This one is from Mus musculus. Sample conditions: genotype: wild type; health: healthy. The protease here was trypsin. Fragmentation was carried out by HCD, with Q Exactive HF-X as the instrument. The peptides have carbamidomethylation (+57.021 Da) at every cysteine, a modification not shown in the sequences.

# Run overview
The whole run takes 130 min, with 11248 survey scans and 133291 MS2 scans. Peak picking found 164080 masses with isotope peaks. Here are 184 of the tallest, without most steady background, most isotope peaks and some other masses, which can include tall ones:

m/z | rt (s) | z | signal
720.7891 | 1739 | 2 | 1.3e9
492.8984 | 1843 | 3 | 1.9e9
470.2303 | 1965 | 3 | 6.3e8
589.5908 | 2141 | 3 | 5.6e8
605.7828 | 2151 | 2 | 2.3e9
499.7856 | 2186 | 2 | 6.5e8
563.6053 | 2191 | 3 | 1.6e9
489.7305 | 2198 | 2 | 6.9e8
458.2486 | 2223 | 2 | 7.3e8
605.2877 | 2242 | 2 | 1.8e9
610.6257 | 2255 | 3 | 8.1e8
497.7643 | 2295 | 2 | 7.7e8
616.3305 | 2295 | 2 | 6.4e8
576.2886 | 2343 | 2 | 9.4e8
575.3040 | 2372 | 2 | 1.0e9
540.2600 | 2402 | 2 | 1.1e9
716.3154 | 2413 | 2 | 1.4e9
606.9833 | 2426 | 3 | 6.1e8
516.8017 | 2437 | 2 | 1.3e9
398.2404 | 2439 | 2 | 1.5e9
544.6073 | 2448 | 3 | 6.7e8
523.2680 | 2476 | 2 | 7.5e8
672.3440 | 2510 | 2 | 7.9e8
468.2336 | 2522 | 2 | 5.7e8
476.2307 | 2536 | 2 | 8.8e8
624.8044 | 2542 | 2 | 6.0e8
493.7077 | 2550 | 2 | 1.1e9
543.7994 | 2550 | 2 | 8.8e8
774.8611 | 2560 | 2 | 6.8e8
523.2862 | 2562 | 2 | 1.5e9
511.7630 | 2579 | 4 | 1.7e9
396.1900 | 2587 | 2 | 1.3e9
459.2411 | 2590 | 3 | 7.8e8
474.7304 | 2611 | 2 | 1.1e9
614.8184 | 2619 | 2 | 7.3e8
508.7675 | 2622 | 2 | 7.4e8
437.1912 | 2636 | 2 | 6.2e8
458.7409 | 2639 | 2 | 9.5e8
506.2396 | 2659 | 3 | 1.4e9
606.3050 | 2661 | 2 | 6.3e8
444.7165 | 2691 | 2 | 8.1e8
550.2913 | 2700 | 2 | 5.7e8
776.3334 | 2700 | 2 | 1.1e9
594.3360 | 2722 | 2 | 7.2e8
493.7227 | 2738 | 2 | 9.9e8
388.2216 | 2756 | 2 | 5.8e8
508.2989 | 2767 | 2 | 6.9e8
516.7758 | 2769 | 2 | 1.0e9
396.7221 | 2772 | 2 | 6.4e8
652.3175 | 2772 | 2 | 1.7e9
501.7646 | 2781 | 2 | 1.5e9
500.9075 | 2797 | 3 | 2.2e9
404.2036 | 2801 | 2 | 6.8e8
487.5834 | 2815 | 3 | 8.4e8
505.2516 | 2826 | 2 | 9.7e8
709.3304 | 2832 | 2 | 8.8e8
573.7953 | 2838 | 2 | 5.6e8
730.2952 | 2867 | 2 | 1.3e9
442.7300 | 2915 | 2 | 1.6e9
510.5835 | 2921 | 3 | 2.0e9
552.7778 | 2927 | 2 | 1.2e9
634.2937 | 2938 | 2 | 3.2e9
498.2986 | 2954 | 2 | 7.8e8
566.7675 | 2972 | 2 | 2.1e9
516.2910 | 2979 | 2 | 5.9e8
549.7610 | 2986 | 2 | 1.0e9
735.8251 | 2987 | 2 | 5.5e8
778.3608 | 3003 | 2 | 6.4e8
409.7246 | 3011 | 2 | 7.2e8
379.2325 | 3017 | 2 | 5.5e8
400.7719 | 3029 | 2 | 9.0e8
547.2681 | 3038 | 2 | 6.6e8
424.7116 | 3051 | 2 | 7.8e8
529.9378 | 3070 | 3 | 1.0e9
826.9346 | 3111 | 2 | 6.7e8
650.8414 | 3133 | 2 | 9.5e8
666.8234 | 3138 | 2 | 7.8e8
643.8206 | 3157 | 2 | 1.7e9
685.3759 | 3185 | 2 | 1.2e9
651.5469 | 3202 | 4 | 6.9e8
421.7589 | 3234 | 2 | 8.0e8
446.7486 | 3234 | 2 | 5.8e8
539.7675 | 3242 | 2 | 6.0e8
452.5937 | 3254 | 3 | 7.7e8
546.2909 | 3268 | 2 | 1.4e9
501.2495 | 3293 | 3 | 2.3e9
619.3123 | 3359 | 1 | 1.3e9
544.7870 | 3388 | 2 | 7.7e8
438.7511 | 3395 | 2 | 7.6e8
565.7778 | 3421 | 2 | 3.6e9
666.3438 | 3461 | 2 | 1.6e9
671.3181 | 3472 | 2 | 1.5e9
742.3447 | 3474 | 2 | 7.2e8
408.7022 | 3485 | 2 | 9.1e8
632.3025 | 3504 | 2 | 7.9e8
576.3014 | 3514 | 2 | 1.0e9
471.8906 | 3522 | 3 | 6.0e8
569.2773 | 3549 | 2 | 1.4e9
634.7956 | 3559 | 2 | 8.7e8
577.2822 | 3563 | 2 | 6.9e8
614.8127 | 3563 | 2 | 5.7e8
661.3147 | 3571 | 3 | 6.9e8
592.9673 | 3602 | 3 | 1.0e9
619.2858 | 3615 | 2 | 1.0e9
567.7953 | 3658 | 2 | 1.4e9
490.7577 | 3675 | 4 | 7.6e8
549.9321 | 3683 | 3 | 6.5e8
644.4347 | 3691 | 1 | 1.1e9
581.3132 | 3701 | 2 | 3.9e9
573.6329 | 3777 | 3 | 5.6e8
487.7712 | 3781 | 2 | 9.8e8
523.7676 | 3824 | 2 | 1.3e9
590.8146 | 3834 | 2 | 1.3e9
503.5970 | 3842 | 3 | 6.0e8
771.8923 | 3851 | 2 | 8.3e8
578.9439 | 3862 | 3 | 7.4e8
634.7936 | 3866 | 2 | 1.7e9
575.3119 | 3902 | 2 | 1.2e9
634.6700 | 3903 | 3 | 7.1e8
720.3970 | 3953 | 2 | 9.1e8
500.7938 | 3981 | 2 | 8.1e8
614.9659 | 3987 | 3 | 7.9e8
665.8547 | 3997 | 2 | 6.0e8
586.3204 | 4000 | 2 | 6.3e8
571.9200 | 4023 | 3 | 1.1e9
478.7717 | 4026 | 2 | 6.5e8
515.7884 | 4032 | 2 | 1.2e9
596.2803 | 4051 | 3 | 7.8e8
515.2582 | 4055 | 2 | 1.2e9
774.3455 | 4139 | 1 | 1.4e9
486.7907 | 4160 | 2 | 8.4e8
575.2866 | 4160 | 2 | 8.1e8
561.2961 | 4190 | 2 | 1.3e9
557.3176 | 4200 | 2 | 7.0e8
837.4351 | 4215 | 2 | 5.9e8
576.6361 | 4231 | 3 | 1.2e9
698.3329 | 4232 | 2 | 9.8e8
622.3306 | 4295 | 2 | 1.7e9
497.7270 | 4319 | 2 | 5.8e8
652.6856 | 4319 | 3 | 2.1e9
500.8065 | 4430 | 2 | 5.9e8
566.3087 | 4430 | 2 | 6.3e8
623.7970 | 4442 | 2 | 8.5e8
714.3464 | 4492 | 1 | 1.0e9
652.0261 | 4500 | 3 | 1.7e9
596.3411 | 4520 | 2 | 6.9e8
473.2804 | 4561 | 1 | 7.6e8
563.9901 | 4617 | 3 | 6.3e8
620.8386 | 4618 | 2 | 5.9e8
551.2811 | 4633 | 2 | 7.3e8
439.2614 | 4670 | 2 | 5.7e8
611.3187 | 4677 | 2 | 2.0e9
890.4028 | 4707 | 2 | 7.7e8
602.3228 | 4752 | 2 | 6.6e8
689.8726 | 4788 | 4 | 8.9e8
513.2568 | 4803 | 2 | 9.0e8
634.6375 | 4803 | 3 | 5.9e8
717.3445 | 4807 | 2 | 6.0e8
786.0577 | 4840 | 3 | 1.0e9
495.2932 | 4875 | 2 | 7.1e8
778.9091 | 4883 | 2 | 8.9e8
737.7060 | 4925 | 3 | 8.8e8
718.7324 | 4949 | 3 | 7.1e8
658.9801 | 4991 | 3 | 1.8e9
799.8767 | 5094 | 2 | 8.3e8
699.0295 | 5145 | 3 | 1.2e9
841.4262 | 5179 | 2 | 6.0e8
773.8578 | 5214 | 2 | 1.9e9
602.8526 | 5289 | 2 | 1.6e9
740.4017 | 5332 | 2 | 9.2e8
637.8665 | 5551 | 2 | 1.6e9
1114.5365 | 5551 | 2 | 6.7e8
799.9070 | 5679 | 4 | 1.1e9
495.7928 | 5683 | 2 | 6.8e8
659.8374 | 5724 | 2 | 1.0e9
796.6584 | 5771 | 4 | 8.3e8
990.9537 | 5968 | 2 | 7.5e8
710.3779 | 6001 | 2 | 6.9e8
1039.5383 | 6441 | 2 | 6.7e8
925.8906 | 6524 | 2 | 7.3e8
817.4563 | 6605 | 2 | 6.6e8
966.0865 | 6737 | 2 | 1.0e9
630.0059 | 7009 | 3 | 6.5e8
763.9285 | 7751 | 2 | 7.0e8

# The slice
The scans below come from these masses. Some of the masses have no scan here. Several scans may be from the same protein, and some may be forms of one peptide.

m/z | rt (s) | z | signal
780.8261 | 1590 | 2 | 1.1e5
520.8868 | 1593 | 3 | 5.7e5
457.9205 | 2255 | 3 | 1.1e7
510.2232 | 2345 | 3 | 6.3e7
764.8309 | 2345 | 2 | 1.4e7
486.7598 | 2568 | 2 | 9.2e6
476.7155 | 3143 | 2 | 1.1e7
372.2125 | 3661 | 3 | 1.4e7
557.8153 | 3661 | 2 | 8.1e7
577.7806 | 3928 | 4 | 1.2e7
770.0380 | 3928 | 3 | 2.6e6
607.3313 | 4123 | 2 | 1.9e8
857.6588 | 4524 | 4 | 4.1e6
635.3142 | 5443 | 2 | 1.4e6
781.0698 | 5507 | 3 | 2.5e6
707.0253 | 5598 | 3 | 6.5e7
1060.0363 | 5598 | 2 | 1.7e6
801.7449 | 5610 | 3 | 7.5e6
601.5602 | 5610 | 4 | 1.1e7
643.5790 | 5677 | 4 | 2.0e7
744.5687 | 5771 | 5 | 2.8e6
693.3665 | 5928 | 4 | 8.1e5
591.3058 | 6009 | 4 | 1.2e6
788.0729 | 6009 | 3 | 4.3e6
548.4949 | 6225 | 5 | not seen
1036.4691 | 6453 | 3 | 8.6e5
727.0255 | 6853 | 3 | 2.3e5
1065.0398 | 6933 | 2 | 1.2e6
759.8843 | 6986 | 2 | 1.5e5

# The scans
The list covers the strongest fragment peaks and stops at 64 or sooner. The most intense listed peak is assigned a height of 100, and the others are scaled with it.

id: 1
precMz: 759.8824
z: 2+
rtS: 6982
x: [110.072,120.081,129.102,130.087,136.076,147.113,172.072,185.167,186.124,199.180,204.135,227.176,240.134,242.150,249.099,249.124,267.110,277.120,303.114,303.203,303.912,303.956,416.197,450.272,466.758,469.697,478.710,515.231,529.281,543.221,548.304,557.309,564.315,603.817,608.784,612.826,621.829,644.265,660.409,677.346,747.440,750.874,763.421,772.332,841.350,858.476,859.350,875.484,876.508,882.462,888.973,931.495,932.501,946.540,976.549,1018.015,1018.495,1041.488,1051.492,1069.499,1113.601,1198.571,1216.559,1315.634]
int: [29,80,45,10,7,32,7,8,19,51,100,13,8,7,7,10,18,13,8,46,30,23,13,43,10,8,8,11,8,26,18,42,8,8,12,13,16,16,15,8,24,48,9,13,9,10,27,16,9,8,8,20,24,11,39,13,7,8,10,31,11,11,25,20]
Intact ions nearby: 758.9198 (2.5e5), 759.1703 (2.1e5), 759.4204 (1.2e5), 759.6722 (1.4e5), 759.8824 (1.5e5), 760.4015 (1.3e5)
Interpreted peaks: 147.113 is y1+ +K, 204.135 is y2+ +G, 303.203 is y3+ +V, 450.272 is y4+ +F, 660.409 is y6+ +PI, 747.440 is y7+ +S, 976.549 is y9+ +TQ, 1113.601 is y10+ +H, 557.309 is y10++, 621.829 is y11++ +E, 277.120 is b2+ +FE, 543.221 is b4+ +EH, 644.265 is b5+ +T, 772.332 is b6+ +Q, 859.350 is b7+ +S, 478.710 is b8++ +P, 1069.499 is b9+ +I, 1216.559 is b10+ +F, 608.784 is b10++, 1315.634 is b11+ +V, 129.102 is y1-H2O+, 130.087 is y1-NH3+, 186.124 is y2-H2O+, 858.476 is y8-NH3+, 548.304 is y10-H2O++, 612.826 is y11-H2O++, 677.346 is y12-H2O++, 841.350 is b7-H2O+, 1051.492 is b9-H2O+, 249.124 is a2+, 750.874 is parent-H2O++, 249.099 is int EH-H2O, 267.110 is int EH, 110.072 is immonium H, 120.081 is immonium F
Proposed peptide: FEEHTQSPIFVGK - tentative; FEEHTQSPLFVGK - tentative
The I/L forms fit the peaks equally well.
Source protein: Alpha-1-antitrypsin 1-2 (Serpina1b, P22599) (or a close relative)

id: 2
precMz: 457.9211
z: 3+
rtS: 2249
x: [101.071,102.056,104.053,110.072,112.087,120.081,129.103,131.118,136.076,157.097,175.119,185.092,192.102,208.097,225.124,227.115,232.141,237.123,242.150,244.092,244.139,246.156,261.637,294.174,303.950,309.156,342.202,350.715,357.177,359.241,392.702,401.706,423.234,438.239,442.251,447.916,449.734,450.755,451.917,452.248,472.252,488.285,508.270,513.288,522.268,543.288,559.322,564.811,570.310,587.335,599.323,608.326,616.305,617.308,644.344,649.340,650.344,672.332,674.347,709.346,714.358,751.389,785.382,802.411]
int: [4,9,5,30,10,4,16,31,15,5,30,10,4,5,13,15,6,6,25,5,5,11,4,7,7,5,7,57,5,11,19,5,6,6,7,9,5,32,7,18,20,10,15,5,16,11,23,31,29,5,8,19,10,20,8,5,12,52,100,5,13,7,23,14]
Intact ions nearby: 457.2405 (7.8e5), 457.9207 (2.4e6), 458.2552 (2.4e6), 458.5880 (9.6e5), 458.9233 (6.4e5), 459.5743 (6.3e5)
Interpreted peaks: 175.119 is y1+ +R, 587.335 is y5+, 294.174 is y5++, 350.715 is y6++ +L, 450.755 is y8++ +AE, 508.270 is y9++ +D, 564.811 is y10++ +L, 244.139 is b2+ +SR, 472.252 is b4+ +LD, 543.288 is b5+ +A, 672.332 is b6+ +E, 599.323 is b11++, 442.251 is y3-NH3+, 513.288 is y4-NH3+, 570.310 is y5-NH3+, 342.202 is y6-NH3++, 227.115 is b2-NH3+, 451.917 is parent-H2O+++, 452.248 is parent-NH3+++, 242.150 is int LGA, 101.071 is immonium Q, 102.056 is immonium E, 112.087 is immonium R-NH3
Proposed peptide: SRLDAELGAQRR - firm
Source protein: Synemin (Synm, Q70IV5)

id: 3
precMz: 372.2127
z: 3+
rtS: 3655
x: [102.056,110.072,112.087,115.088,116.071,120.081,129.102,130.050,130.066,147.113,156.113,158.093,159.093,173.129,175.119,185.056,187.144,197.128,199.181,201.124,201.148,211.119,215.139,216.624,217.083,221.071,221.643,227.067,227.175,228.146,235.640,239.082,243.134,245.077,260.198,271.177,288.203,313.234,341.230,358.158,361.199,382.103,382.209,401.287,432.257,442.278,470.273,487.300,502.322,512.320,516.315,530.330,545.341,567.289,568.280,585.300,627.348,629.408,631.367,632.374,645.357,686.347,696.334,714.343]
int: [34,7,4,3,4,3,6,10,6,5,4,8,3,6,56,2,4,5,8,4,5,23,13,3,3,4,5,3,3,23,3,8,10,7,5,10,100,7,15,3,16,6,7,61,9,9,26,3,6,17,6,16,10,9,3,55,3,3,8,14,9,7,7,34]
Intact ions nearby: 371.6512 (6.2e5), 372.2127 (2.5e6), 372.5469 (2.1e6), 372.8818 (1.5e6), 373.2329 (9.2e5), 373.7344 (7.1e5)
Interpreted peaks: 175.119 is y1+ +R, 288.203 is y2+ +L, 401.287 is y3+ +L, 201.148 is y3++, 530.330 is y4+ +E, 645.357 is y5+ +D, 228.146 is b2+ +AR, 341.230 is b3+ +L, 470.273 is b4+ +E, 235.640 is b4++, 585.300 is b5+ +D, 714.343 is b6+ +E, 158.093 is y1-NH3+, 271.177 is y2-NH3+, 512.320 is y4-H2O+, 627.348 is y5-H2O+, 211.119 is b2-NH3+, 567.289 is b5-H2O+, 696.334 is b6-H2O+, 313.234 is a3+, 442.278 is a4+, 686.347 is a6+, 199.181 is int LL-CO, 215.139 is int LE-CO, 217.083 is int ED-CO, 227.067 is int ED-H2O, 227.175 is int LL, 243.134 is int LE, 245.077 is int ED, 358.158 is int LED, 102.056 is immonium E, 112.087 is immonium R-NH3
Proposed peptide: ARLEDELLR - firm
Source protein: Synemin (Synm, Q70IV5)

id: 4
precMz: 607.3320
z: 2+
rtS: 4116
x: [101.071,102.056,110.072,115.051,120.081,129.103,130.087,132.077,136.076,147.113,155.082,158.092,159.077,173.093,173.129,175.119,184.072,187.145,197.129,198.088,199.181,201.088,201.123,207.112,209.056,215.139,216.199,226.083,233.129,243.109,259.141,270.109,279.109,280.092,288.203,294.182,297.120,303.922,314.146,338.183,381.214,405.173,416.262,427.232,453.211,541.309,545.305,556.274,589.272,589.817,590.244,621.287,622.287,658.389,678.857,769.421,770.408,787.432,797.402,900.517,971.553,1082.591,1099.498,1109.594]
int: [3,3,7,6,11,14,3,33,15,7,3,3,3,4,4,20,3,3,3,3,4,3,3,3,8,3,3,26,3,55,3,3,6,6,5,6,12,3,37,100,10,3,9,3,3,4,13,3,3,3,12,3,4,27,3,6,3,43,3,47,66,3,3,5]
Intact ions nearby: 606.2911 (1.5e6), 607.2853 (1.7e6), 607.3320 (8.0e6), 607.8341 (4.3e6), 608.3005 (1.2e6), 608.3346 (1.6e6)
Interpreted peaks: 175.119 is y1+ +R, 288.203 is y2+ +L, 416.262 is y3+ +Q, 545.305 is y4+ +E, 658.389 is y5+ +L, 787.432 is y6+ +E, 900.517 is y7+ +L, 971.553 is y8+ +A, 243.109 is b2+ +NQ, 314.146 is b3+ +A, 427.232 is b4+ +L, 556.274 is b5+ +E, 158.092 is y1-NH3+, 769.421 is y6-H2O+, 770.408 is y6-NH3+, 1082.591 is y9-NH3+, 541.309 is y9-H2O++, 226.083 is b2-NH3+, 297.120 is b3-NH3+, 101.071 is immonium Q, 102.056 is immonium E
Proposed peptide: NQALELEQLR - firm
Source protein: Synemin (Synm, Q70IV5)

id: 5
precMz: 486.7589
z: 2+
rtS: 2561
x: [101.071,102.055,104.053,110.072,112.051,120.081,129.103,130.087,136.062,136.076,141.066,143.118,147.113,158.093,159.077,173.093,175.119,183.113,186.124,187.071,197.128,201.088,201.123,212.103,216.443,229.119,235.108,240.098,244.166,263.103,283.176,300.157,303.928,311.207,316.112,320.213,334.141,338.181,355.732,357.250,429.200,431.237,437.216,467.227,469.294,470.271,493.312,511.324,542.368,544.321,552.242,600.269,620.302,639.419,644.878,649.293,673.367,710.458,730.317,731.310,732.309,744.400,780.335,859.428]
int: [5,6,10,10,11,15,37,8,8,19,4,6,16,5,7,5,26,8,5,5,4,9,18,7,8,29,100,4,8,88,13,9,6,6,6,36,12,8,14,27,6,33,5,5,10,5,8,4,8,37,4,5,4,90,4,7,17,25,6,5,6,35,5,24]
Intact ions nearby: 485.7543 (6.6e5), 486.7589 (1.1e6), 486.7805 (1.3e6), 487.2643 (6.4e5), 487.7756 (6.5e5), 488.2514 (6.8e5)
Interpreted peaks: 175.119 is y1+ +R, 431.237 is y4+ +GAQ, 544.321 is y5+ +L, 673.367 is y6+ +E, 744.400 is y7+ +A, 859.428 is y8+ +D, 229.119 is b2+ +LD, 300.157 is b3+ +A, 429.200 is b4+ +E, 158.093 is y1-NH3+, 201.123 is a2+, 101.071 is immonium Q, 102.055 is immonium E
Proposed peptide: LDAELGAQR - firm
Source protein: Synemin (Synm, Q70IV5)
Apparently also in the isolation window: DFAPGKPLK, charge 2, m/z 486.78; its peaks: 147.113 is y1+, 263.103 is b2+, 334.141 is b3+, 357.250 is y3+, 542.368 is y5+, 639.419 is y6+, 710.458 is y7+

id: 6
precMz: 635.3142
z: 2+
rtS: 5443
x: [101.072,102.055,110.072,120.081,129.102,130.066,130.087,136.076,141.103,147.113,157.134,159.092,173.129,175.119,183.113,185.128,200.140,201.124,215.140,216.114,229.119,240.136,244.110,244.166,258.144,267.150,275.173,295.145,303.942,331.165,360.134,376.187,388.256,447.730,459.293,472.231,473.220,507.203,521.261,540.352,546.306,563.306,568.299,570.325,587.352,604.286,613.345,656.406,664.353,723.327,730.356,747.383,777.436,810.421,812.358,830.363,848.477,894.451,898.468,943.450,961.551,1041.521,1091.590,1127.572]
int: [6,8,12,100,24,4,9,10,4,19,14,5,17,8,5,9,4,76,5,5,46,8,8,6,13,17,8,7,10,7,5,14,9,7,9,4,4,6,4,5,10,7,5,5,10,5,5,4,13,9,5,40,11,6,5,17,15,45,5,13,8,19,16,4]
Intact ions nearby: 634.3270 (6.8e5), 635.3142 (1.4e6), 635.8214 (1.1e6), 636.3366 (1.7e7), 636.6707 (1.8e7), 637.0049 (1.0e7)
Interpreted peaks: 147.113 is y1+ +K, 275.173 is y2+ +Q, 388.256 is y3+ +L, 459.293 is y4+ +A, 587.352 is y5+ +Q, 747.383 is y6+ +C, 894.451 is y7+ +F, 447.730 is y7++, 1041.521 is y8+ +F, 521.261 is y8++, 229.119 is b2+ +DL, 376.187 is b3+ +F, 129.102 is y1-H2O+, 130.087 is y1-NH3+, 258.144 is y2-NH3+, 570.325 is y5-NH3+, 730.356 is y6-NH3+, 201.124 is a2+, 157.134 is int AL-CO, 185.128 is int AL, 267.150 is int FF-CO, 295.145 is int FF, 360.134 is int CQA, 473.220 is int CQAL, 507.203 is int FCQA, 101.072 is immonium Q, 120.081 is immonium F
Proposed peptide: DLFFCQALQK - good
Source protein: L-fucose kinase (Fcsk, Q7TMC8)

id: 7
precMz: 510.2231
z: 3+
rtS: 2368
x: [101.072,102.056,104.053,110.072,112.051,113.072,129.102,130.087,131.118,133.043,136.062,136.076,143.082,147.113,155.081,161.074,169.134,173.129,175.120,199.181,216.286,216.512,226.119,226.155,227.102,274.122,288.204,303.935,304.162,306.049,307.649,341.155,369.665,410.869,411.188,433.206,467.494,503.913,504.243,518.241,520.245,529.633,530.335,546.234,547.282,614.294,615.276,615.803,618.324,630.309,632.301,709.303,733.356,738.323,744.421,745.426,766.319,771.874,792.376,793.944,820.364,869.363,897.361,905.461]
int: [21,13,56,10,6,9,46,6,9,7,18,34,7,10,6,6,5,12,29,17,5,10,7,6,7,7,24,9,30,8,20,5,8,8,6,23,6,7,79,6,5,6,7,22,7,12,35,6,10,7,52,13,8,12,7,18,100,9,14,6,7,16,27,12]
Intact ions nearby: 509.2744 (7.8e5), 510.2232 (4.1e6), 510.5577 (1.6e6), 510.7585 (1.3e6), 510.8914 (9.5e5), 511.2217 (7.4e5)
Interpreted peaks: 175.120 is y1+ +R, 304.162 is y2+ +E, 433.206 is y3+ +E, 504.243 is y4+ +A, 632.301 is y5+ +Q, 820.364 is y7+ +GM, 546.234 is b4+, 709.303 is b5+ +Y, 766.319 is b6+ +G, 897.361 is b7+ +M, 614.294 is y5-H2O+, 615.276 is y5-NH3+, 307.649 is y5-H2O++, 518.241 is a4+, 738.323 is a6+, 869.363 is a7+, 101.072 is immonium Q, 102.056 is immonium E, 104.053 is immonium M, 136.076 is immonium Y
Proposed peptide: MREEYGMQAEER - firm
Source protein: Synemin (Synm, Q70IV5)

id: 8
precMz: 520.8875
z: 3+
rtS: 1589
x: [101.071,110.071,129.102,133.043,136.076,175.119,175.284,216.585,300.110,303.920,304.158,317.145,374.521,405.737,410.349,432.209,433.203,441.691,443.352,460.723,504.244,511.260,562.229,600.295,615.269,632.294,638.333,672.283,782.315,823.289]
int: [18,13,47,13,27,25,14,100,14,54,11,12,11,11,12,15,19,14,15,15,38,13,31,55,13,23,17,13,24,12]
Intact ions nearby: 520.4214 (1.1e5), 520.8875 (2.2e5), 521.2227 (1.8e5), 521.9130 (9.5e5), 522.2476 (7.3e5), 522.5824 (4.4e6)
Relative to scan 7, this peptide measures about 31.99 Da heavier. The peaks in common include that scan's y1+, y2+, y3+, y4+ and y5+.
Interpreted peaks: 175.119 is y1+ +R, 304.158 is y2+ +E, 433.203 is y3+ +E, 504.244 is y4+ +A, 632.294 is y5+ +Q, 562.229 is b4+, 782.315 is b6+ +YG, 615.269 is y5-NH3+, 101.071 is immonium Q, 136.076 is immonium Y
Proposed peptide: M[Oxidation]REEYGM[Oxidation]QAEER - firm
Source protein: Synemin (Synm, Q70IV5)

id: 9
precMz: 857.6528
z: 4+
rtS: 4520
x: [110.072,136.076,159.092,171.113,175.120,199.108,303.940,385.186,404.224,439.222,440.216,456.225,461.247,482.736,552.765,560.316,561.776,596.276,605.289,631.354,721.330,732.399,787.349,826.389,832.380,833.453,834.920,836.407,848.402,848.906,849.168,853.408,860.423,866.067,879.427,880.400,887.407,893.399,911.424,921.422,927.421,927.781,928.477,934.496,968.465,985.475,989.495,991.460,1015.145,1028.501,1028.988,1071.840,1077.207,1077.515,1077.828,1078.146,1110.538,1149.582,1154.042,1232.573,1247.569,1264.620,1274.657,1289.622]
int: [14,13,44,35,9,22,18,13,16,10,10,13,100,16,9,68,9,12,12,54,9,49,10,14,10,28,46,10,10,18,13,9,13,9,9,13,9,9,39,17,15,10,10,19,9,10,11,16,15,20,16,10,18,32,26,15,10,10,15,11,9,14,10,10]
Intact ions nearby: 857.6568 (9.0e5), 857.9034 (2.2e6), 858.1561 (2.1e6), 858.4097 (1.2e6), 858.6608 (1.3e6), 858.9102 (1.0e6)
Interpreted peaks: 175.120 is y1+ +R, 404.224 is y4+ +SAA, 461.247 is y5+ +G, 560.316 is y6+ +V, 631.354 is y7+ +A, 732.399 is y8+ +T, 833.453 is y9+ +T, 934.496 is y10+ +T, 1149.582 is y12+ +SQ, 1264.620 is y13+ +D, 834.920 is y17++, 1028.501 is y20++ +SNW, 1232.573 is y24++, 991.460 is y29+++, 1015.145 is y30+++ +A, 199.108 is b2+ +TP, 385.186 is b3+ +W, 456.225 is b4+ +A, 439.222 is b8++, 482.736 is b9++ +S, 561.776 is b11++ +SA, 605.289 is b12++ +S, 787.349 is b15++ +YSN, 880.400 is b16++ +W, 1247.569 is b23++, 826.389 is y17-NH3++, 552.765 is b11-H2O++, 596.276 is b12-H2O++, 721.330 is b14-H2O++, 171.113 is a2+, 853.408 is parent-NH3++++, 110.072 is immonium H, 136.076 is immonium Y, 159.092 is immonium W
Proposed peptide: TPWAAVNHSSASYSNWPGHLDSQTTTAVGSAAR - good
Source protein: Synemin (Synm, Q70IV5)

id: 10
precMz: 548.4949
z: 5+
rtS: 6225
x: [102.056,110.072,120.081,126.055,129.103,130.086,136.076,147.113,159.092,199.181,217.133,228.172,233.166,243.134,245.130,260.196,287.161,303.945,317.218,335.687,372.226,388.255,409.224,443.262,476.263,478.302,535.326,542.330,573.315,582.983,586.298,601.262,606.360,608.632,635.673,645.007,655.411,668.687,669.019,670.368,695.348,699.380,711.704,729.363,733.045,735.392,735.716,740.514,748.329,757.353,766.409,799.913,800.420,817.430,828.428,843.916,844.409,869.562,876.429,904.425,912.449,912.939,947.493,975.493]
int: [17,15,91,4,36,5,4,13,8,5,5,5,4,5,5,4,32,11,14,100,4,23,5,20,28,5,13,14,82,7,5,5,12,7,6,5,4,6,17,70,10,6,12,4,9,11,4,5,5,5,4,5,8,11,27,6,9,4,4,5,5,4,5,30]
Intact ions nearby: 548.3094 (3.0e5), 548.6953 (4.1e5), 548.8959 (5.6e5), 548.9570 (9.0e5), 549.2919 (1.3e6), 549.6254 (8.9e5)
Interpreted peaks: 147.113 is y1+ +K, 260.196 is y2+ +I, 317.218 is y3+ +G, 388.255 is y4+ +A, 535.326 is y5+ +F, 606.360 is y6+ +A, 843.916 is y17++, 912.449 is y18++ +H, 608.632 is y18+++, 695.348 is y20+++ +FL, 733.045 is y21+++ +I, 372.226 is b4+, 443.262 is b5+ +A, 542.330 is b6+ +V, 655.411 is b7+ +I, 582.983 is b18+++, 645.007 is b19+++ +W, 668.687 is b20+++ +A, 711.704 is b21+++ +E, 129.103 is y1-H2O+, 130.086 is y1-NH3+, 975.493 is y9-NH3+, 102.056 is immonium E, 110.072 is immonium H, 120.081 is immonium F, 159.092 is immonium W
Proposed peptide: KATAAVIFLHGLGDTGHGWAEAFAGIK - firm
Source protein: Acyl-protein thioesterase 1 (Lypla1, P97823)
Apparently also in the isolation window: VKWGDIEFPPPFGR, charge 3, m/z 548.96; its peaks: 228.172 is b2+, 476.263 is y4+, 573.315 is y5+, 586.298 is b5+, 670.368 is y6+, 699.380 is b6+, 817.430 is y7+, 828.428 is b7+

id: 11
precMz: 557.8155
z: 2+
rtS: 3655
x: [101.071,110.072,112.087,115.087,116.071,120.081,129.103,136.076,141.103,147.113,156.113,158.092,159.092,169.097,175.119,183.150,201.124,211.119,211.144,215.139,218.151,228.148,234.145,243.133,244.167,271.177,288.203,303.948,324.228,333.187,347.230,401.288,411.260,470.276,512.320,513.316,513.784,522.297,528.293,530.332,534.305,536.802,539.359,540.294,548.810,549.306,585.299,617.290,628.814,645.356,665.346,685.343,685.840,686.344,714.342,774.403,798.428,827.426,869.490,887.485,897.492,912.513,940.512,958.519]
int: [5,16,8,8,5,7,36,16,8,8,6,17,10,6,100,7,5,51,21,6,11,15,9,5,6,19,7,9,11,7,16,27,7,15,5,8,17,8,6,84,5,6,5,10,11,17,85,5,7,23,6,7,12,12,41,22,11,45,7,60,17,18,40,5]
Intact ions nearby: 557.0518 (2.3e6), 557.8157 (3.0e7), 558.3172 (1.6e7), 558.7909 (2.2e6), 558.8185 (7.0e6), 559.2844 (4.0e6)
The same neutral mass as scan 3, in a different charge state and at about the same time. Recurring here: that scan's b4+, b5+, b6+, y1+, y2+, y3+, y4+ and y5+.
Interpreted peaks: 175.119 is y1+ +R, 288.203 is y2+ +L, 401.288 is y3+ +L, 530.332 is y4+ +E, 645.356 is y5+ +D, 774.403 is y6+ +E, 887.485 is y7+ +L, 522.297 is y8++ +R, 228.148 is b2+ +AR, 470.276 is b4+ +LE, 585.299 is b5+ +D, 714.342 is b6+ +E, 827.426 is b7+ +L, 940.512 is b8+ +L, 158.092 is y1-NH3+, 271.177 is y2-NH3+, 512.320 is y4-H2O+, 513.784 is y8-NH3++, 211.119 is b2-NH3+, 686.344 is a6+, 912.513 is a8+, 548.810 is parent-H2O++, 549.306 is parent-NH3++, 215.139 is int LE-CO, 243.133 is int LE, 112.087 is immonium R-NH3
Proposed peptide: ARLEDELLR - firm
Source protein: Synemin (Synm, Q70IV5)

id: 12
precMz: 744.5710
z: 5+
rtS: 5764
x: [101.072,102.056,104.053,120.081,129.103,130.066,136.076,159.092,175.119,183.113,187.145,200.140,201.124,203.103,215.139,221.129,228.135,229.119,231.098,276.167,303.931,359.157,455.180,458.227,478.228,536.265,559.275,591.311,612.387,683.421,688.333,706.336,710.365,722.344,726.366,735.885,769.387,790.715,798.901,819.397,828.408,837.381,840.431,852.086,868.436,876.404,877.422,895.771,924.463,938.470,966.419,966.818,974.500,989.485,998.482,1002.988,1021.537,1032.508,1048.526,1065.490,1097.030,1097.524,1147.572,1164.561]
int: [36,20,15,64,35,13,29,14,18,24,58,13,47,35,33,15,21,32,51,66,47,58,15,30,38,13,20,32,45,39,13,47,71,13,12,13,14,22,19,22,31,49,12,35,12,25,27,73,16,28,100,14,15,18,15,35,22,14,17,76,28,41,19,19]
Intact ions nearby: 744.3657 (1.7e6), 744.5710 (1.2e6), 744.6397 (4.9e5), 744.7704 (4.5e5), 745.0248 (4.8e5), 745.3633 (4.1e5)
Interpreted peaks: 175.119 is y1+ +R, 276.167 is y2+ +T, 478.228 is y4+ +SD, 591.311 is y5+ +L, 706.336 is y6+ +D, 837.381 is y7+ +M, 966.419 is y8+ +E, 1065.490 is y9+ +V, 1164.561 is y10+ +V, 1147.572 is b31+++, 688.333 is y6-H2O+, 1002.988 is y19-H2O++, 710.365 is b12-NH3++, 938.470 is b16-H2O++, 359.157 is int TEQ, 458.227 is int TEQV, 101.072 is immonium Q, 102.056 is immonium E, 104.053 is immonium M, 120.081 is immonium F, 159.092 is immonium W
Proposed peptide: HVKLGPTEMWRTEQVTFGGPTAQVVEMDLSDTR isolated at M+3 - fair; HVKLGPTEMWRTEQ[Deamidated]VTFGGPTAQVVEMDLSDTR isolated at M+2 - speculative; HVKLGPTEMWRTEQVTFGGPTAQ[Deamidated]VVEMDLSDTR isolated at M+2 - speculative
The extra dalton could be deamidation or an isotope peak.
Source protein: a variant or close relative of Synemin (Synm, Q70IV5)

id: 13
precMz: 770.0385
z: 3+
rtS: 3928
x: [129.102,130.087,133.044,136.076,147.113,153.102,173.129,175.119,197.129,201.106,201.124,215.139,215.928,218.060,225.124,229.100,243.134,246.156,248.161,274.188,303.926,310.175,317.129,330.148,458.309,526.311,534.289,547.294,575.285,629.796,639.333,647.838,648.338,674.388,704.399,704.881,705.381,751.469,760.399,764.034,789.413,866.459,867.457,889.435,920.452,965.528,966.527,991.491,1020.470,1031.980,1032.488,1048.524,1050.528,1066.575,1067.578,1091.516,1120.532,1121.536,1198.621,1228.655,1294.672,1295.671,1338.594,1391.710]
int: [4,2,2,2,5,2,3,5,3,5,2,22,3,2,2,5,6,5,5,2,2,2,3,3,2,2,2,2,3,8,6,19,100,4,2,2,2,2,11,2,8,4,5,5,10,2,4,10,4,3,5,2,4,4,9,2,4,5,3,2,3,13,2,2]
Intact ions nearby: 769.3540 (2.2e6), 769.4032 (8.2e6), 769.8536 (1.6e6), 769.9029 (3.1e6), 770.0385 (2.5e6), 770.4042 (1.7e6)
Interpreted peaks: 175.119 is y1+ +R, 246.156 is y2+ +A, 575.285 is y5+ +AEE, 1050.528 is y9+, 201.124 is b2+ +LS, 629.796 is b10++, 1031.980 is b17++, 173.129 is a2+, 764.034 is parent-H2O+++, 136.076 is immonium Y, 1032.488 is b17++ isotope
Proposed peptide: LSREDRWAEDQALYAEEAR - good
Source protein: Synemin (Synm, Q70IV5)
Apparently also in the isolation window: EIPMTVYRPAMTK, charge 2, m/z 768.90; its peaks: 147.113 is y1+, 243.134 is b2+, 248.161 is y2+, 547.294 is y5+, 866.459 is y7+, 965.528 is y8+, 1066.575 is y9+, 1294.672 is y11+

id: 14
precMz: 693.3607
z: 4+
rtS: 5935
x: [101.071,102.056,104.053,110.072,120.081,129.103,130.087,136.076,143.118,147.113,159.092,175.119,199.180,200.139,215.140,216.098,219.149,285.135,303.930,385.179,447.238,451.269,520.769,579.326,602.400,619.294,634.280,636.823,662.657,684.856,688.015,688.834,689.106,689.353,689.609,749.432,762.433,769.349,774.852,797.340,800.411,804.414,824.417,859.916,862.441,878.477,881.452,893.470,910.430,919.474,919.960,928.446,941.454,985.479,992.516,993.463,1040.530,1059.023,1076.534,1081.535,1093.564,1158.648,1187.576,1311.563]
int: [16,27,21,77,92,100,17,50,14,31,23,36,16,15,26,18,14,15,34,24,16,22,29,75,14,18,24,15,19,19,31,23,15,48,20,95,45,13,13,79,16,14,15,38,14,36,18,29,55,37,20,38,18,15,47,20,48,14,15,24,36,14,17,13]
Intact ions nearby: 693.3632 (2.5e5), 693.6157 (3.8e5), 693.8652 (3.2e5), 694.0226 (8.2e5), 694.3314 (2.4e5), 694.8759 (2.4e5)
Interpreted peaks: 147.113 is y1+ +K, 1081.535 is y10+, 688.834 is y13++ +TGH, 774.852 is y15++ +GD, 859.916 is y17++ +GL, 928.446 is y18++ +H, 619.294 is y18+++, 800.411 is y23+++, 881.452 is y26+++ +ATA, 200.139 is b2+ +KA, 129.103 is y1-H2O+, 130.087 is y1-NH3+, 689.106 is parent-NH3++++, 102.056 is immonium E, 110.072 is immonium H, 120.081 is immonium F, 159.092 is immonium W, 689.353 is parent-NH3++++ isotope, 689.609 is parent-NH3++++ 2nd isotope
Proposed peptide: KATAAVIFLHGLGDTGHGW[Dioxidation]AEAFAGIK - speculative
Source protein: Acyl-protein thioesterase 1 (Lypla1, P97823), if the peptide is right

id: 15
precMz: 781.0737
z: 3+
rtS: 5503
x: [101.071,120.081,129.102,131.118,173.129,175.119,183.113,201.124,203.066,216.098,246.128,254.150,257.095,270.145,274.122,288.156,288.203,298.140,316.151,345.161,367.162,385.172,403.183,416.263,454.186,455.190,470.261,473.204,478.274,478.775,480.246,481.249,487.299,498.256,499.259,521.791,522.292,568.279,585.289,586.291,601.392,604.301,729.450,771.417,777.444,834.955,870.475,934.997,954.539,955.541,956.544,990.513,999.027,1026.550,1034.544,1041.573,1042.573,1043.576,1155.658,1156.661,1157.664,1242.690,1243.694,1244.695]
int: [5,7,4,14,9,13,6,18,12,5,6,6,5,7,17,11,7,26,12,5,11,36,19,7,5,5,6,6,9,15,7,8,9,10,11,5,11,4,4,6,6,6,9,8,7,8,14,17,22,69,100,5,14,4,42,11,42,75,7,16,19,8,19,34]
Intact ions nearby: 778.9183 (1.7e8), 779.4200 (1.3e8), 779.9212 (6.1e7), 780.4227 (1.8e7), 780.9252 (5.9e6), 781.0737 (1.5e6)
Relative to scan 4, this peptide measures about 1127.55 Da heavier. Recurring here: that scan's y1+, y2+ and y3+.
Interpreted peaks: 175.119 is y1+ +R, 288.203 is y2+ +L, 416.263 is y3+ +Q, 777.444 is y13++, 834.955 is y14++ +D, 870.475 is y15++ +A, 934.997 is y16++ +E, 999.027 is y17++ +Q, 1034.544 is y18++ +A, 274.122 is b2+ +LC, 345.161 is b3+ +A, 990.513 is y17-NH3++, 246.128 is a2+, 101.071 is immonium Q
Proposed peptide: LCAQEADALRNQALELEQLR - good
Source protein: Synemin (Synm, Q70IV5)

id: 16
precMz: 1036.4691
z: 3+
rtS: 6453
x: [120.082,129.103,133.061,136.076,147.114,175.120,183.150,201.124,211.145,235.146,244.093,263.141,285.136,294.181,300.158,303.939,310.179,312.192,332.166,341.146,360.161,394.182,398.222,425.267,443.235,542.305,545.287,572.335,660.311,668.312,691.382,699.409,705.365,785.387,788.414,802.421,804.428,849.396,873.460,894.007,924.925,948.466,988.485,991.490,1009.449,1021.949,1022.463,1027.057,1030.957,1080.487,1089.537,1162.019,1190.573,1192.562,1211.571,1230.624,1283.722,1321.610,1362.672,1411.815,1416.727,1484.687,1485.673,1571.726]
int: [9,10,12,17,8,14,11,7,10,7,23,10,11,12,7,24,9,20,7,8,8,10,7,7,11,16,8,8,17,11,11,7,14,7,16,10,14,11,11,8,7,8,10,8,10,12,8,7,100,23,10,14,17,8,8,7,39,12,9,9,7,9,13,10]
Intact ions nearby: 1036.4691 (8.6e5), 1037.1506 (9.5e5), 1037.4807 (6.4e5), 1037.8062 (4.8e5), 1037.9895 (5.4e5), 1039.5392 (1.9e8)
Interpreted peaks: 175.120 is y1+ +R, 425.267 is y3+ +LH, 572.335 is y4+ +F, 802.421 is y6+ +TE, 873.460 is y7+ +A, 988.485 is y8+ +D, 1089.537 is y9+ +T, 1190.573 is y10+ +T, 1321.610 is y11+ +M, 1484.687 is y12+ +Y, 1571.726 is y13+ +S, 924.925 is y16++ +GGY, 1030.957 is y18++ +PD, 1080.487 is y19++ +V, 1162.019 is y20++ +Y, 1211.571 is y21++ +V, 244.093 is b2+ +DQ, 341.146 is b3+ +P, 785.387 is b7+, 948.466 is b8+ +Y, 1021.949 is y18-H2O++, 668.312 is b6-H2O+, 183.150 is int PL-CO, 211.145 is int PL, 235.146 is int VY-CO, 263.141 is int VY, 294.181 is int PLT-H2O, 312.192 is int PLT, 332.166 is int TMV, 394.182 is int MVY, 398.222 is int FLH, 443.235 is int PLTM, 542.305 is int PLTMV, 705.365 is int PLTMVY, 120.082 is immonium F, 136.076 is immonium Y
Proposed peptide: DQPLTMVYVPDGGYSYMTTDATEFLHR - good
Source protein: L-fucose kinase (Fcsk, Q7TMC8)

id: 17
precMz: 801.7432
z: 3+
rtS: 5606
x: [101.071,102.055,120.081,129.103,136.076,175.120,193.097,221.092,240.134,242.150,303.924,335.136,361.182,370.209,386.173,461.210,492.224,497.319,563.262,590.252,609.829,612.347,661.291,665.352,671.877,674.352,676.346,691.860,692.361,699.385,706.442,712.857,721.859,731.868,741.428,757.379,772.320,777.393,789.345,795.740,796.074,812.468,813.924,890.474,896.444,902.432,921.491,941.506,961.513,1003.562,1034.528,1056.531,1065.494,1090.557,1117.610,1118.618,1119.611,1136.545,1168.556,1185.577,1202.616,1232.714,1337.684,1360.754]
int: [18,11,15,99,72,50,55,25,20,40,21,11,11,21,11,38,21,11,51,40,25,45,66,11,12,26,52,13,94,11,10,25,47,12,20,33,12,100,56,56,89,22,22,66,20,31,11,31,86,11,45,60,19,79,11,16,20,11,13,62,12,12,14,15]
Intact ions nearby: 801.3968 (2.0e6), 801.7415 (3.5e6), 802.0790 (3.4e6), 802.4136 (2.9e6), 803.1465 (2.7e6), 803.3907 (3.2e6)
Interpreted peaks: 175.120 is y1+ +R, 361.182 is y3+ +AD, 492.224 is y4+ +M, 563.262 is y5+ +A, 676.346 is y6+ +L, 777.393 is y7+ +T, 890.474 is y8+ +L, 961.513 is y9+ +A, 1090.557 is y10+ +E, 609.829 is y11++ +K, 674.352 is y12++ +E, 731.868 is y13++ +D, 896.444 is y16++ +SLE, 497.319 is b4+, 612.347 is b5+ +D, 699.385 is b6+ +S, 812.468 is b7+ +L, 941.506 is b8+ +E, 1056.531 is b9+ +D, 1185.577 is b10+ +E, 721.859 is b12++ +KE, 757.379 is b13++ +A, 813.924 is b14++ +L, 665.352 is y12-H2O++, 1168.556 is b10-NH3+, 712.857 is b12-H2O++, 101.071 is a1+, 795.740 is parent-H2O+++, 796.074 is parent-NH3+++, 102.055 is immonium E
Proposed peptide: QRVIDSLEDEKEALTLAMADR - firm
Source protein: Synemin (Synm, Q70IV5)
Apparently also in the isolation window: GYNPGLLVHSDLAYLQAEGGGDR, charge 3, m/z 801.40; its peaks: 221.092 is b2+, 335.136 is b3+, 461.210 is y5+, 590.252 is y6+, 661.291 is y7+, 789.345 is y8+, 902.432 is y9+, 1065.494 is y10+, 1337.684 is b13+

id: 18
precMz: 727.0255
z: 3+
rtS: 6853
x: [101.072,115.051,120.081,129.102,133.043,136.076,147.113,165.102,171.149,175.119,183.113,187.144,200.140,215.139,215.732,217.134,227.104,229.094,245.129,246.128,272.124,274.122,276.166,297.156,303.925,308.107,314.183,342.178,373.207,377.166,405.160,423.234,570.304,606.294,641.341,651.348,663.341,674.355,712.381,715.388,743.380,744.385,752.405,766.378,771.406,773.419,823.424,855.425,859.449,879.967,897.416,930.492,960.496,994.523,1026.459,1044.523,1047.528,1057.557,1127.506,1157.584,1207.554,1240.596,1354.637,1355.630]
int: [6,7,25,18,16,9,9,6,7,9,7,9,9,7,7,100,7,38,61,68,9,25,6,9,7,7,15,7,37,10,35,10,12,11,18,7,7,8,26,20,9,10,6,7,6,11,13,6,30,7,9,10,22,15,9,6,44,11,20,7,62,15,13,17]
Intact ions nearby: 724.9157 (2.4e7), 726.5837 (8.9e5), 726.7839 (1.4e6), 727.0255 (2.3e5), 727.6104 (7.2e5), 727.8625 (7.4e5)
Interpreted peaks: 175.119 is y1+ +R, 743.380 is b6+, 1240.596 is b10+, 766.378 is y13-H2O++, 823.424 is y14-NH3++, 101.072 is immonium Q, 120.081 is immonium F, 136.076 is immonium Y
Proposed peptide: TDYHILRDPELSFM[Oxidation]AAQR - speculative; M[Oxidation]AGVSSEAEAEALAAARERSR isolated at M+1 - speculative
Different peptides fit this precursor.
Source protein: Chromodomain-helicase-DNA-binding protein 9 (Chd9, Q8BYH8), if the peptide is right
Apparently also in the isolation window: GGNIGDGGGAADRVINQILTEMDGMSTKK, charge 4, m/z 727.11; its peaks: 115.051 is b2+, 147.113 is y1+, 229.094 is b3+, 342.178 is b4+, 651.348 is y6+, 897.416 is y8+, 1026.459 is y9+, 1127.506 is y10+

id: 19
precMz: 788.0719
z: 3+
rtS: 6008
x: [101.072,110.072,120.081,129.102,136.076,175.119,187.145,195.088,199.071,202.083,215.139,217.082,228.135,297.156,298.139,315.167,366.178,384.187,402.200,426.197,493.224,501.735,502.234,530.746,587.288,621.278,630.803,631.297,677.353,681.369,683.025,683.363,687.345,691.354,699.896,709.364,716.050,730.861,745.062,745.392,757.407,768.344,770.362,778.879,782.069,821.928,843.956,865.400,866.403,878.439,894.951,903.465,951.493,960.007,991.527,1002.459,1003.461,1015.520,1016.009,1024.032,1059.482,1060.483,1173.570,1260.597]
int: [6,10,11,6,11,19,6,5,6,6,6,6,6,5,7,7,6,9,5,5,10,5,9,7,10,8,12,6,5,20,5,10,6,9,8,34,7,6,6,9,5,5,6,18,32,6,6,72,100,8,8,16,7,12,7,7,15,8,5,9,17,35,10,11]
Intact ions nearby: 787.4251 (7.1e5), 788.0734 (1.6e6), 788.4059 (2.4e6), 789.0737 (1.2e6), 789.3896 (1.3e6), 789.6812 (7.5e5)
Interpreted peaks: 175.119 is y1+ +R, 699.896 is y11++, 757.407 is y12++ +D, 821.928 is y13++ +E, 903.465 is y14++ +Y, 960.007 is y15++ +L, 1024.032 is y16++ +Q, 683.025 is y16+++, 716.050 is y17+++ +V, 745.062 is y18+++ +S, 217.082 is b2+ +ES, 894.951 is y14-NH3++, 951.493 is y15-NH3++, 1015.520 is y16-NH3++, 199.071 is b2-H2O+, 298.139 is b3-H2O+, 426.197 is b4-H2O+, 782.069 is parent-H2O+++, 297.156 is int SVQ-H2O, 315.167 is int SVQ, 101.072 is immonium Q, 136.076 is immonium Y, 683.363 is y16+++ isotope, 745.392 is y18+++ isotope
Proposed peptide: ESVQLYEDEVRELEQALRR - good
Source protein: Synemin (Synm, Q70IV5)

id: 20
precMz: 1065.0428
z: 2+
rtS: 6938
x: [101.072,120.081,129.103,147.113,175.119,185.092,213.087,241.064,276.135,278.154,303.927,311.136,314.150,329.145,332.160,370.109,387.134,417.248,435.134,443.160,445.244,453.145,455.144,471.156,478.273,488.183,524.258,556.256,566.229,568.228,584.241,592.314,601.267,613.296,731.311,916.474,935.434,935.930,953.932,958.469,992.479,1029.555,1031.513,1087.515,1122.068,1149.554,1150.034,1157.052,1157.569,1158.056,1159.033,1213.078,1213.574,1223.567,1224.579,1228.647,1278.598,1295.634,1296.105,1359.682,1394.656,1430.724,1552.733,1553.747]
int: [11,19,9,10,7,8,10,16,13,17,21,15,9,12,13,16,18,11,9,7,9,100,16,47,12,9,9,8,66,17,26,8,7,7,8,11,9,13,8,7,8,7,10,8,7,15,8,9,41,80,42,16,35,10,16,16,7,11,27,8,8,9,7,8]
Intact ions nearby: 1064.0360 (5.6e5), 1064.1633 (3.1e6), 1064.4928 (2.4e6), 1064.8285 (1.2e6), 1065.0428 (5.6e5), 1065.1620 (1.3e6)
Interpreted peaks: 175.119 is y1+ +R, 417.248 is y3+ +LE, 916.474 is y7+, 1029.555 is y8+ +L, 1228.647 is y10+ +AQ, 1359.682 is y11+ +M, 1430.724 is y12+ +A, 329.145 is b3+ +EQA, 1213.574 is b11+, 311.136 is b3-H2O+, 101.072 is immonium Q
Proposed peptide: EQALQEAMAQLEQLELER - good
Source protein: Switch-associated protein 70 (Swap70, Q6A028)
Apparently also in the isolation window: CPETLFQPSFIGMESAGIHETTYNSIMK, charge 3, m/z 1063.50; its peaks: 147.113 is y1+, 278.154 is y2+, 387.134 is b3+, 488.183 is b4+, 592.314 is y5+, 601.267 is b5+, 1223.567 is y10+

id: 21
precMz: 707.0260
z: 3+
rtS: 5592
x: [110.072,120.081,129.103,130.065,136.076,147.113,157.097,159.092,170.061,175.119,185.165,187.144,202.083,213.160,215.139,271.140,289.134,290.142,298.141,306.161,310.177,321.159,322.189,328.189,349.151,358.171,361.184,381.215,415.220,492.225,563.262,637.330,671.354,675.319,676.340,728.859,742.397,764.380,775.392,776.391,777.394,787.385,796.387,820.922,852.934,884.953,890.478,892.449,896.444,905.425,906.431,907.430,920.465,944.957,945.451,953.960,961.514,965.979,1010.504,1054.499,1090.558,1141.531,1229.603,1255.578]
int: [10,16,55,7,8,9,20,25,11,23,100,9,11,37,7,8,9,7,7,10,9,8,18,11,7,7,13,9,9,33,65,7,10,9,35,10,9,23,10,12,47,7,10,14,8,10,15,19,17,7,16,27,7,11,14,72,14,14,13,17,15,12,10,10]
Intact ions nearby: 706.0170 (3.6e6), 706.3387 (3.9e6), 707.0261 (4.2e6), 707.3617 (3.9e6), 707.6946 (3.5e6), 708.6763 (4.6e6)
Compared with scan 17, the neutral mass is about 284.15 Da lighter. The peaks in common include scan 17's y4+, y5+, y6+, y7+, y8+, y9+, y10+ and y16++. Moved by the same mass: scan 17's b4+ to 213.160 (b2+ here), b5+ to 328.189 (b3+ here).
Interpreted peaks: 175.119 is y1+ +R, 361.184 is y3+ +AD, 492.225 is y4+ +M, 563.262 is y5+ +A, 676.340 is y6+ +L, 777.394 is y7+ +T, 890.478 is y8+ +L, 961.514 is y9+ +A, 1090.558 is y10+ +E, 796.387 is y14++, 852.934 is y15++ +L, 896.444 is y16++ +S, 953.960 is y17++ +D, 1010.504 is y18++ +I, 213.160 is b2+ +VI, 328.189 is b3+ +D, 415.220 is b4+ +S, 1229.603 is b11+, 787.385 is y14-H2O++, 944.957 is y17-H2O++, 945.451 is y17-NH3++, 310.177 is b3-H2O+, 1141.531 is b10-NH3+, 185.165 is a2+, 187.144 is int LT-CO, 215.139 is int LT
Proposed peptide: VIDSLEDEKEALTLAMADR - firm
Source protein: Synemin (Synm, Q70IV5)

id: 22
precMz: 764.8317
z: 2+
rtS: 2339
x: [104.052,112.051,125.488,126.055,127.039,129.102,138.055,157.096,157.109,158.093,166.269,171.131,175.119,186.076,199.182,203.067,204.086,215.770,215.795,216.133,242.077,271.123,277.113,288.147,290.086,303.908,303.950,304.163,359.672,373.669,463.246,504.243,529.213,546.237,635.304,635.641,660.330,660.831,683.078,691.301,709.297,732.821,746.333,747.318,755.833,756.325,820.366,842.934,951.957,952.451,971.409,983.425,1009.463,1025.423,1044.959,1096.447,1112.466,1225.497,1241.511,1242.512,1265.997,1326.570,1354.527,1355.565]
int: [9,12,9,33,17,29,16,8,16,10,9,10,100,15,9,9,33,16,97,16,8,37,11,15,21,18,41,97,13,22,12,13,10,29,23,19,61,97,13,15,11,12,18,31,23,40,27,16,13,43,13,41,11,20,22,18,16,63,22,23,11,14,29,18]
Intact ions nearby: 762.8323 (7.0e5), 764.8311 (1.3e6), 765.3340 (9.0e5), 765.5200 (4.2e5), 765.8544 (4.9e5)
The same neutral mass as scan 7, at another charge and at about the same time. Recurring here: scan 7's b4+, b5+, y1+, y2+, y4+ and y7+.
Interpreted peaks: 175.119 is y1+ +R, 304.163 is y2+ +E, 504.243 is y4+ +AE, 820.366 is y7+ +GMQ, 983.425 is y8+ +Y, 1112.466 is y9+ +E, 1241.511 is y10+ +E, 288.147 is b2+ +MR, 546.237 is b4+ +EE, 709.297 is b5+ +Y, 1025.423 is b8+ +GMQ, 1096.447 is b9+ +A, 1225.497 is b10+ +E, 1354.527 is b11+ +E, 157.109 is y1-H2O+, 158.093 is y1-NH3+, 271.123 is b2-NH3+, 529.213 is b4-NH3+, 755.833 is parent-H2O++, 756.325 is parent-NH3++, 104.052 is immonium M, 1242.512 is y10+ isotope
Proposed peptide: MREEYGMQAEER - firm
Source protein: Synemin (Synm, Q70IV5)

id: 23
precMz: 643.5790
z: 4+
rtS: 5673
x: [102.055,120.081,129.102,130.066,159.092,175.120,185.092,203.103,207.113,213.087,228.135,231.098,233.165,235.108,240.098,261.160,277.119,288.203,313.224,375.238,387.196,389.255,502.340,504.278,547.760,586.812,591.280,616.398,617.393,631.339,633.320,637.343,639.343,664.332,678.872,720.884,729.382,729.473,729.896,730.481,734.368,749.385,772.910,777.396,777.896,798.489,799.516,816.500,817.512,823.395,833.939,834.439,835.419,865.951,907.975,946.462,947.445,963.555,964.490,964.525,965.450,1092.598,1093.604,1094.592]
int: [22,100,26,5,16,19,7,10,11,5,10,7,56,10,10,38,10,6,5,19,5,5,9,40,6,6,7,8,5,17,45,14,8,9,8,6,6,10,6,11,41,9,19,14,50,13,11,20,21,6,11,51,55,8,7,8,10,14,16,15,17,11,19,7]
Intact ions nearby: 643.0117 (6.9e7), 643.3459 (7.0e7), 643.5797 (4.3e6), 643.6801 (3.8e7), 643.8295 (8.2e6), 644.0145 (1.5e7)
Interpreted peaks: 175.120 is y1+ +R, 586.812 is y10++, 678.872 is y12++ +AL, 772.910 is y14++ +ST, 865.951 is y15++ +W, 720.884 is y13-NH3++, 240.098 is b2-NH3+, 823.395 is b7-H2O+, 102.055 is immonium E, 159.092 is immonium W
Proposed peptide: QQLDELNWSTALAEGERDALRR - good
Source protein: Synemin (Synm, Q70IV5)
Apparently also in the isolation window: KLFIGGLSFETTEESLR, charge 3, m/z 643.01; its peaks: 288.203 is y2+, 375.238 is y3+, 389.255 is b3+, 502.340 is b4+, 504.278 is y4+, 633.320 is y5+, 734.368 is y6+, 816.500 is b8+, 835.419 is y7+

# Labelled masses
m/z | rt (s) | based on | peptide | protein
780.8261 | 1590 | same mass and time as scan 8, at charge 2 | M[Oxidation]REEYGM[Oxidation]QAEER | Synm
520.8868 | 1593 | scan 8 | M[Oxidation]REEYGM[Oxidation]QAEER | Synm
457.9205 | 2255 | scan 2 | SRLDAELGAQRR | Synm
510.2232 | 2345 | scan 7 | MREEYGMQAEER | Synm
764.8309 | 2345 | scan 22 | MREEYGMQAEER | Synm
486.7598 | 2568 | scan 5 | LDAELGAQR | Synm
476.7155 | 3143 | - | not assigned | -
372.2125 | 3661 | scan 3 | ARLEDELLR | Synm
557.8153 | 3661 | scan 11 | ARLEDELLR | Synm
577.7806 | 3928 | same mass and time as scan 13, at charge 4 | LSREDRWAEDQALYAEEAR | Synm
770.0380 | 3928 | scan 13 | LSREDRWAEDQALYAEEAR | Synm
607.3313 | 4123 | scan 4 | NQALELEQLR | Synm
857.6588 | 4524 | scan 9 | TPWAAVNHSSASYSNWPGHLDSQTTTAVGSAAR | Synm
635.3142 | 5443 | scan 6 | DLFFCQALQK | Fcsk
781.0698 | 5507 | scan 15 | LCAQEADALRNQALELEQLR | Synm
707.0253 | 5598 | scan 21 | VIDSLEDEKEALTLAMADR | Synm
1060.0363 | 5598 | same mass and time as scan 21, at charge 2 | VIDSLEDEKEALTLAMADR | Synm
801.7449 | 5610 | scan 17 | QRVIDSLEDEKEALTLAMADR | Synm
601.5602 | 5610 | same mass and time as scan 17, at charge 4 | QRVIDSLEDEKEALTLAMADR | Synm
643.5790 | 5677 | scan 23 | QQLDELNWSTALAEGERDALRR | Synm
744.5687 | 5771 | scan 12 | HVKLGPTEMWRTEQVTFGGPTAQVVEMDLSDTR isolated at M+3 (uncertain) | a variant or close relative of Synm
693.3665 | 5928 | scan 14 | KATAAVIFLHGLGDTGHGW[Dioxidation]AEAFAGIK (only a guess) | Lypla1, if the peptide is right
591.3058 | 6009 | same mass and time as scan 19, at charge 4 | ESVQLYEDEVRELEQALRR | Synm
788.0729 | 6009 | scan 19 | ESVQLYEDEVRELEQALRR | Synm
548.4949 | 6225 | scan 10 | KATAAVIFLHGLGDTGHGWAEAFAGIK | Lypla1
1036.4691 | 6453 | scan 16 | DQPLTMVYVPDGGYSYMTTDATEFLHR | Fcsk
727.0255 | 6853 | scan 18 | TDYHILRDPELSFM[Oxidation]AAQR (only a guess) | Chd9, if the peptide is right
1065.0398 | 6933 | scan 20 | EQALQEAMAQLEQLELER | Swap70
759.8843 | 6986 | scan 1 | FEEHTQSPIFVGK (I or L uncertain) | Serpina1b (or a close relative)

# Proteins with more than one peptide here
- Scans 2, 3, 4, 5, 7, 8, 9, 11, 12, 13, 15, 17, 19, 21, 22 and 23: 13 peptides of Synemin (Synm, Q70IV5) or of its close relatives.
- Scans 6 and 16: 2 peptides of L-fucose kinase (Fcsk, Q7TMC8). These scans cover residues 313-339 and 548-557 of its 1090 residues.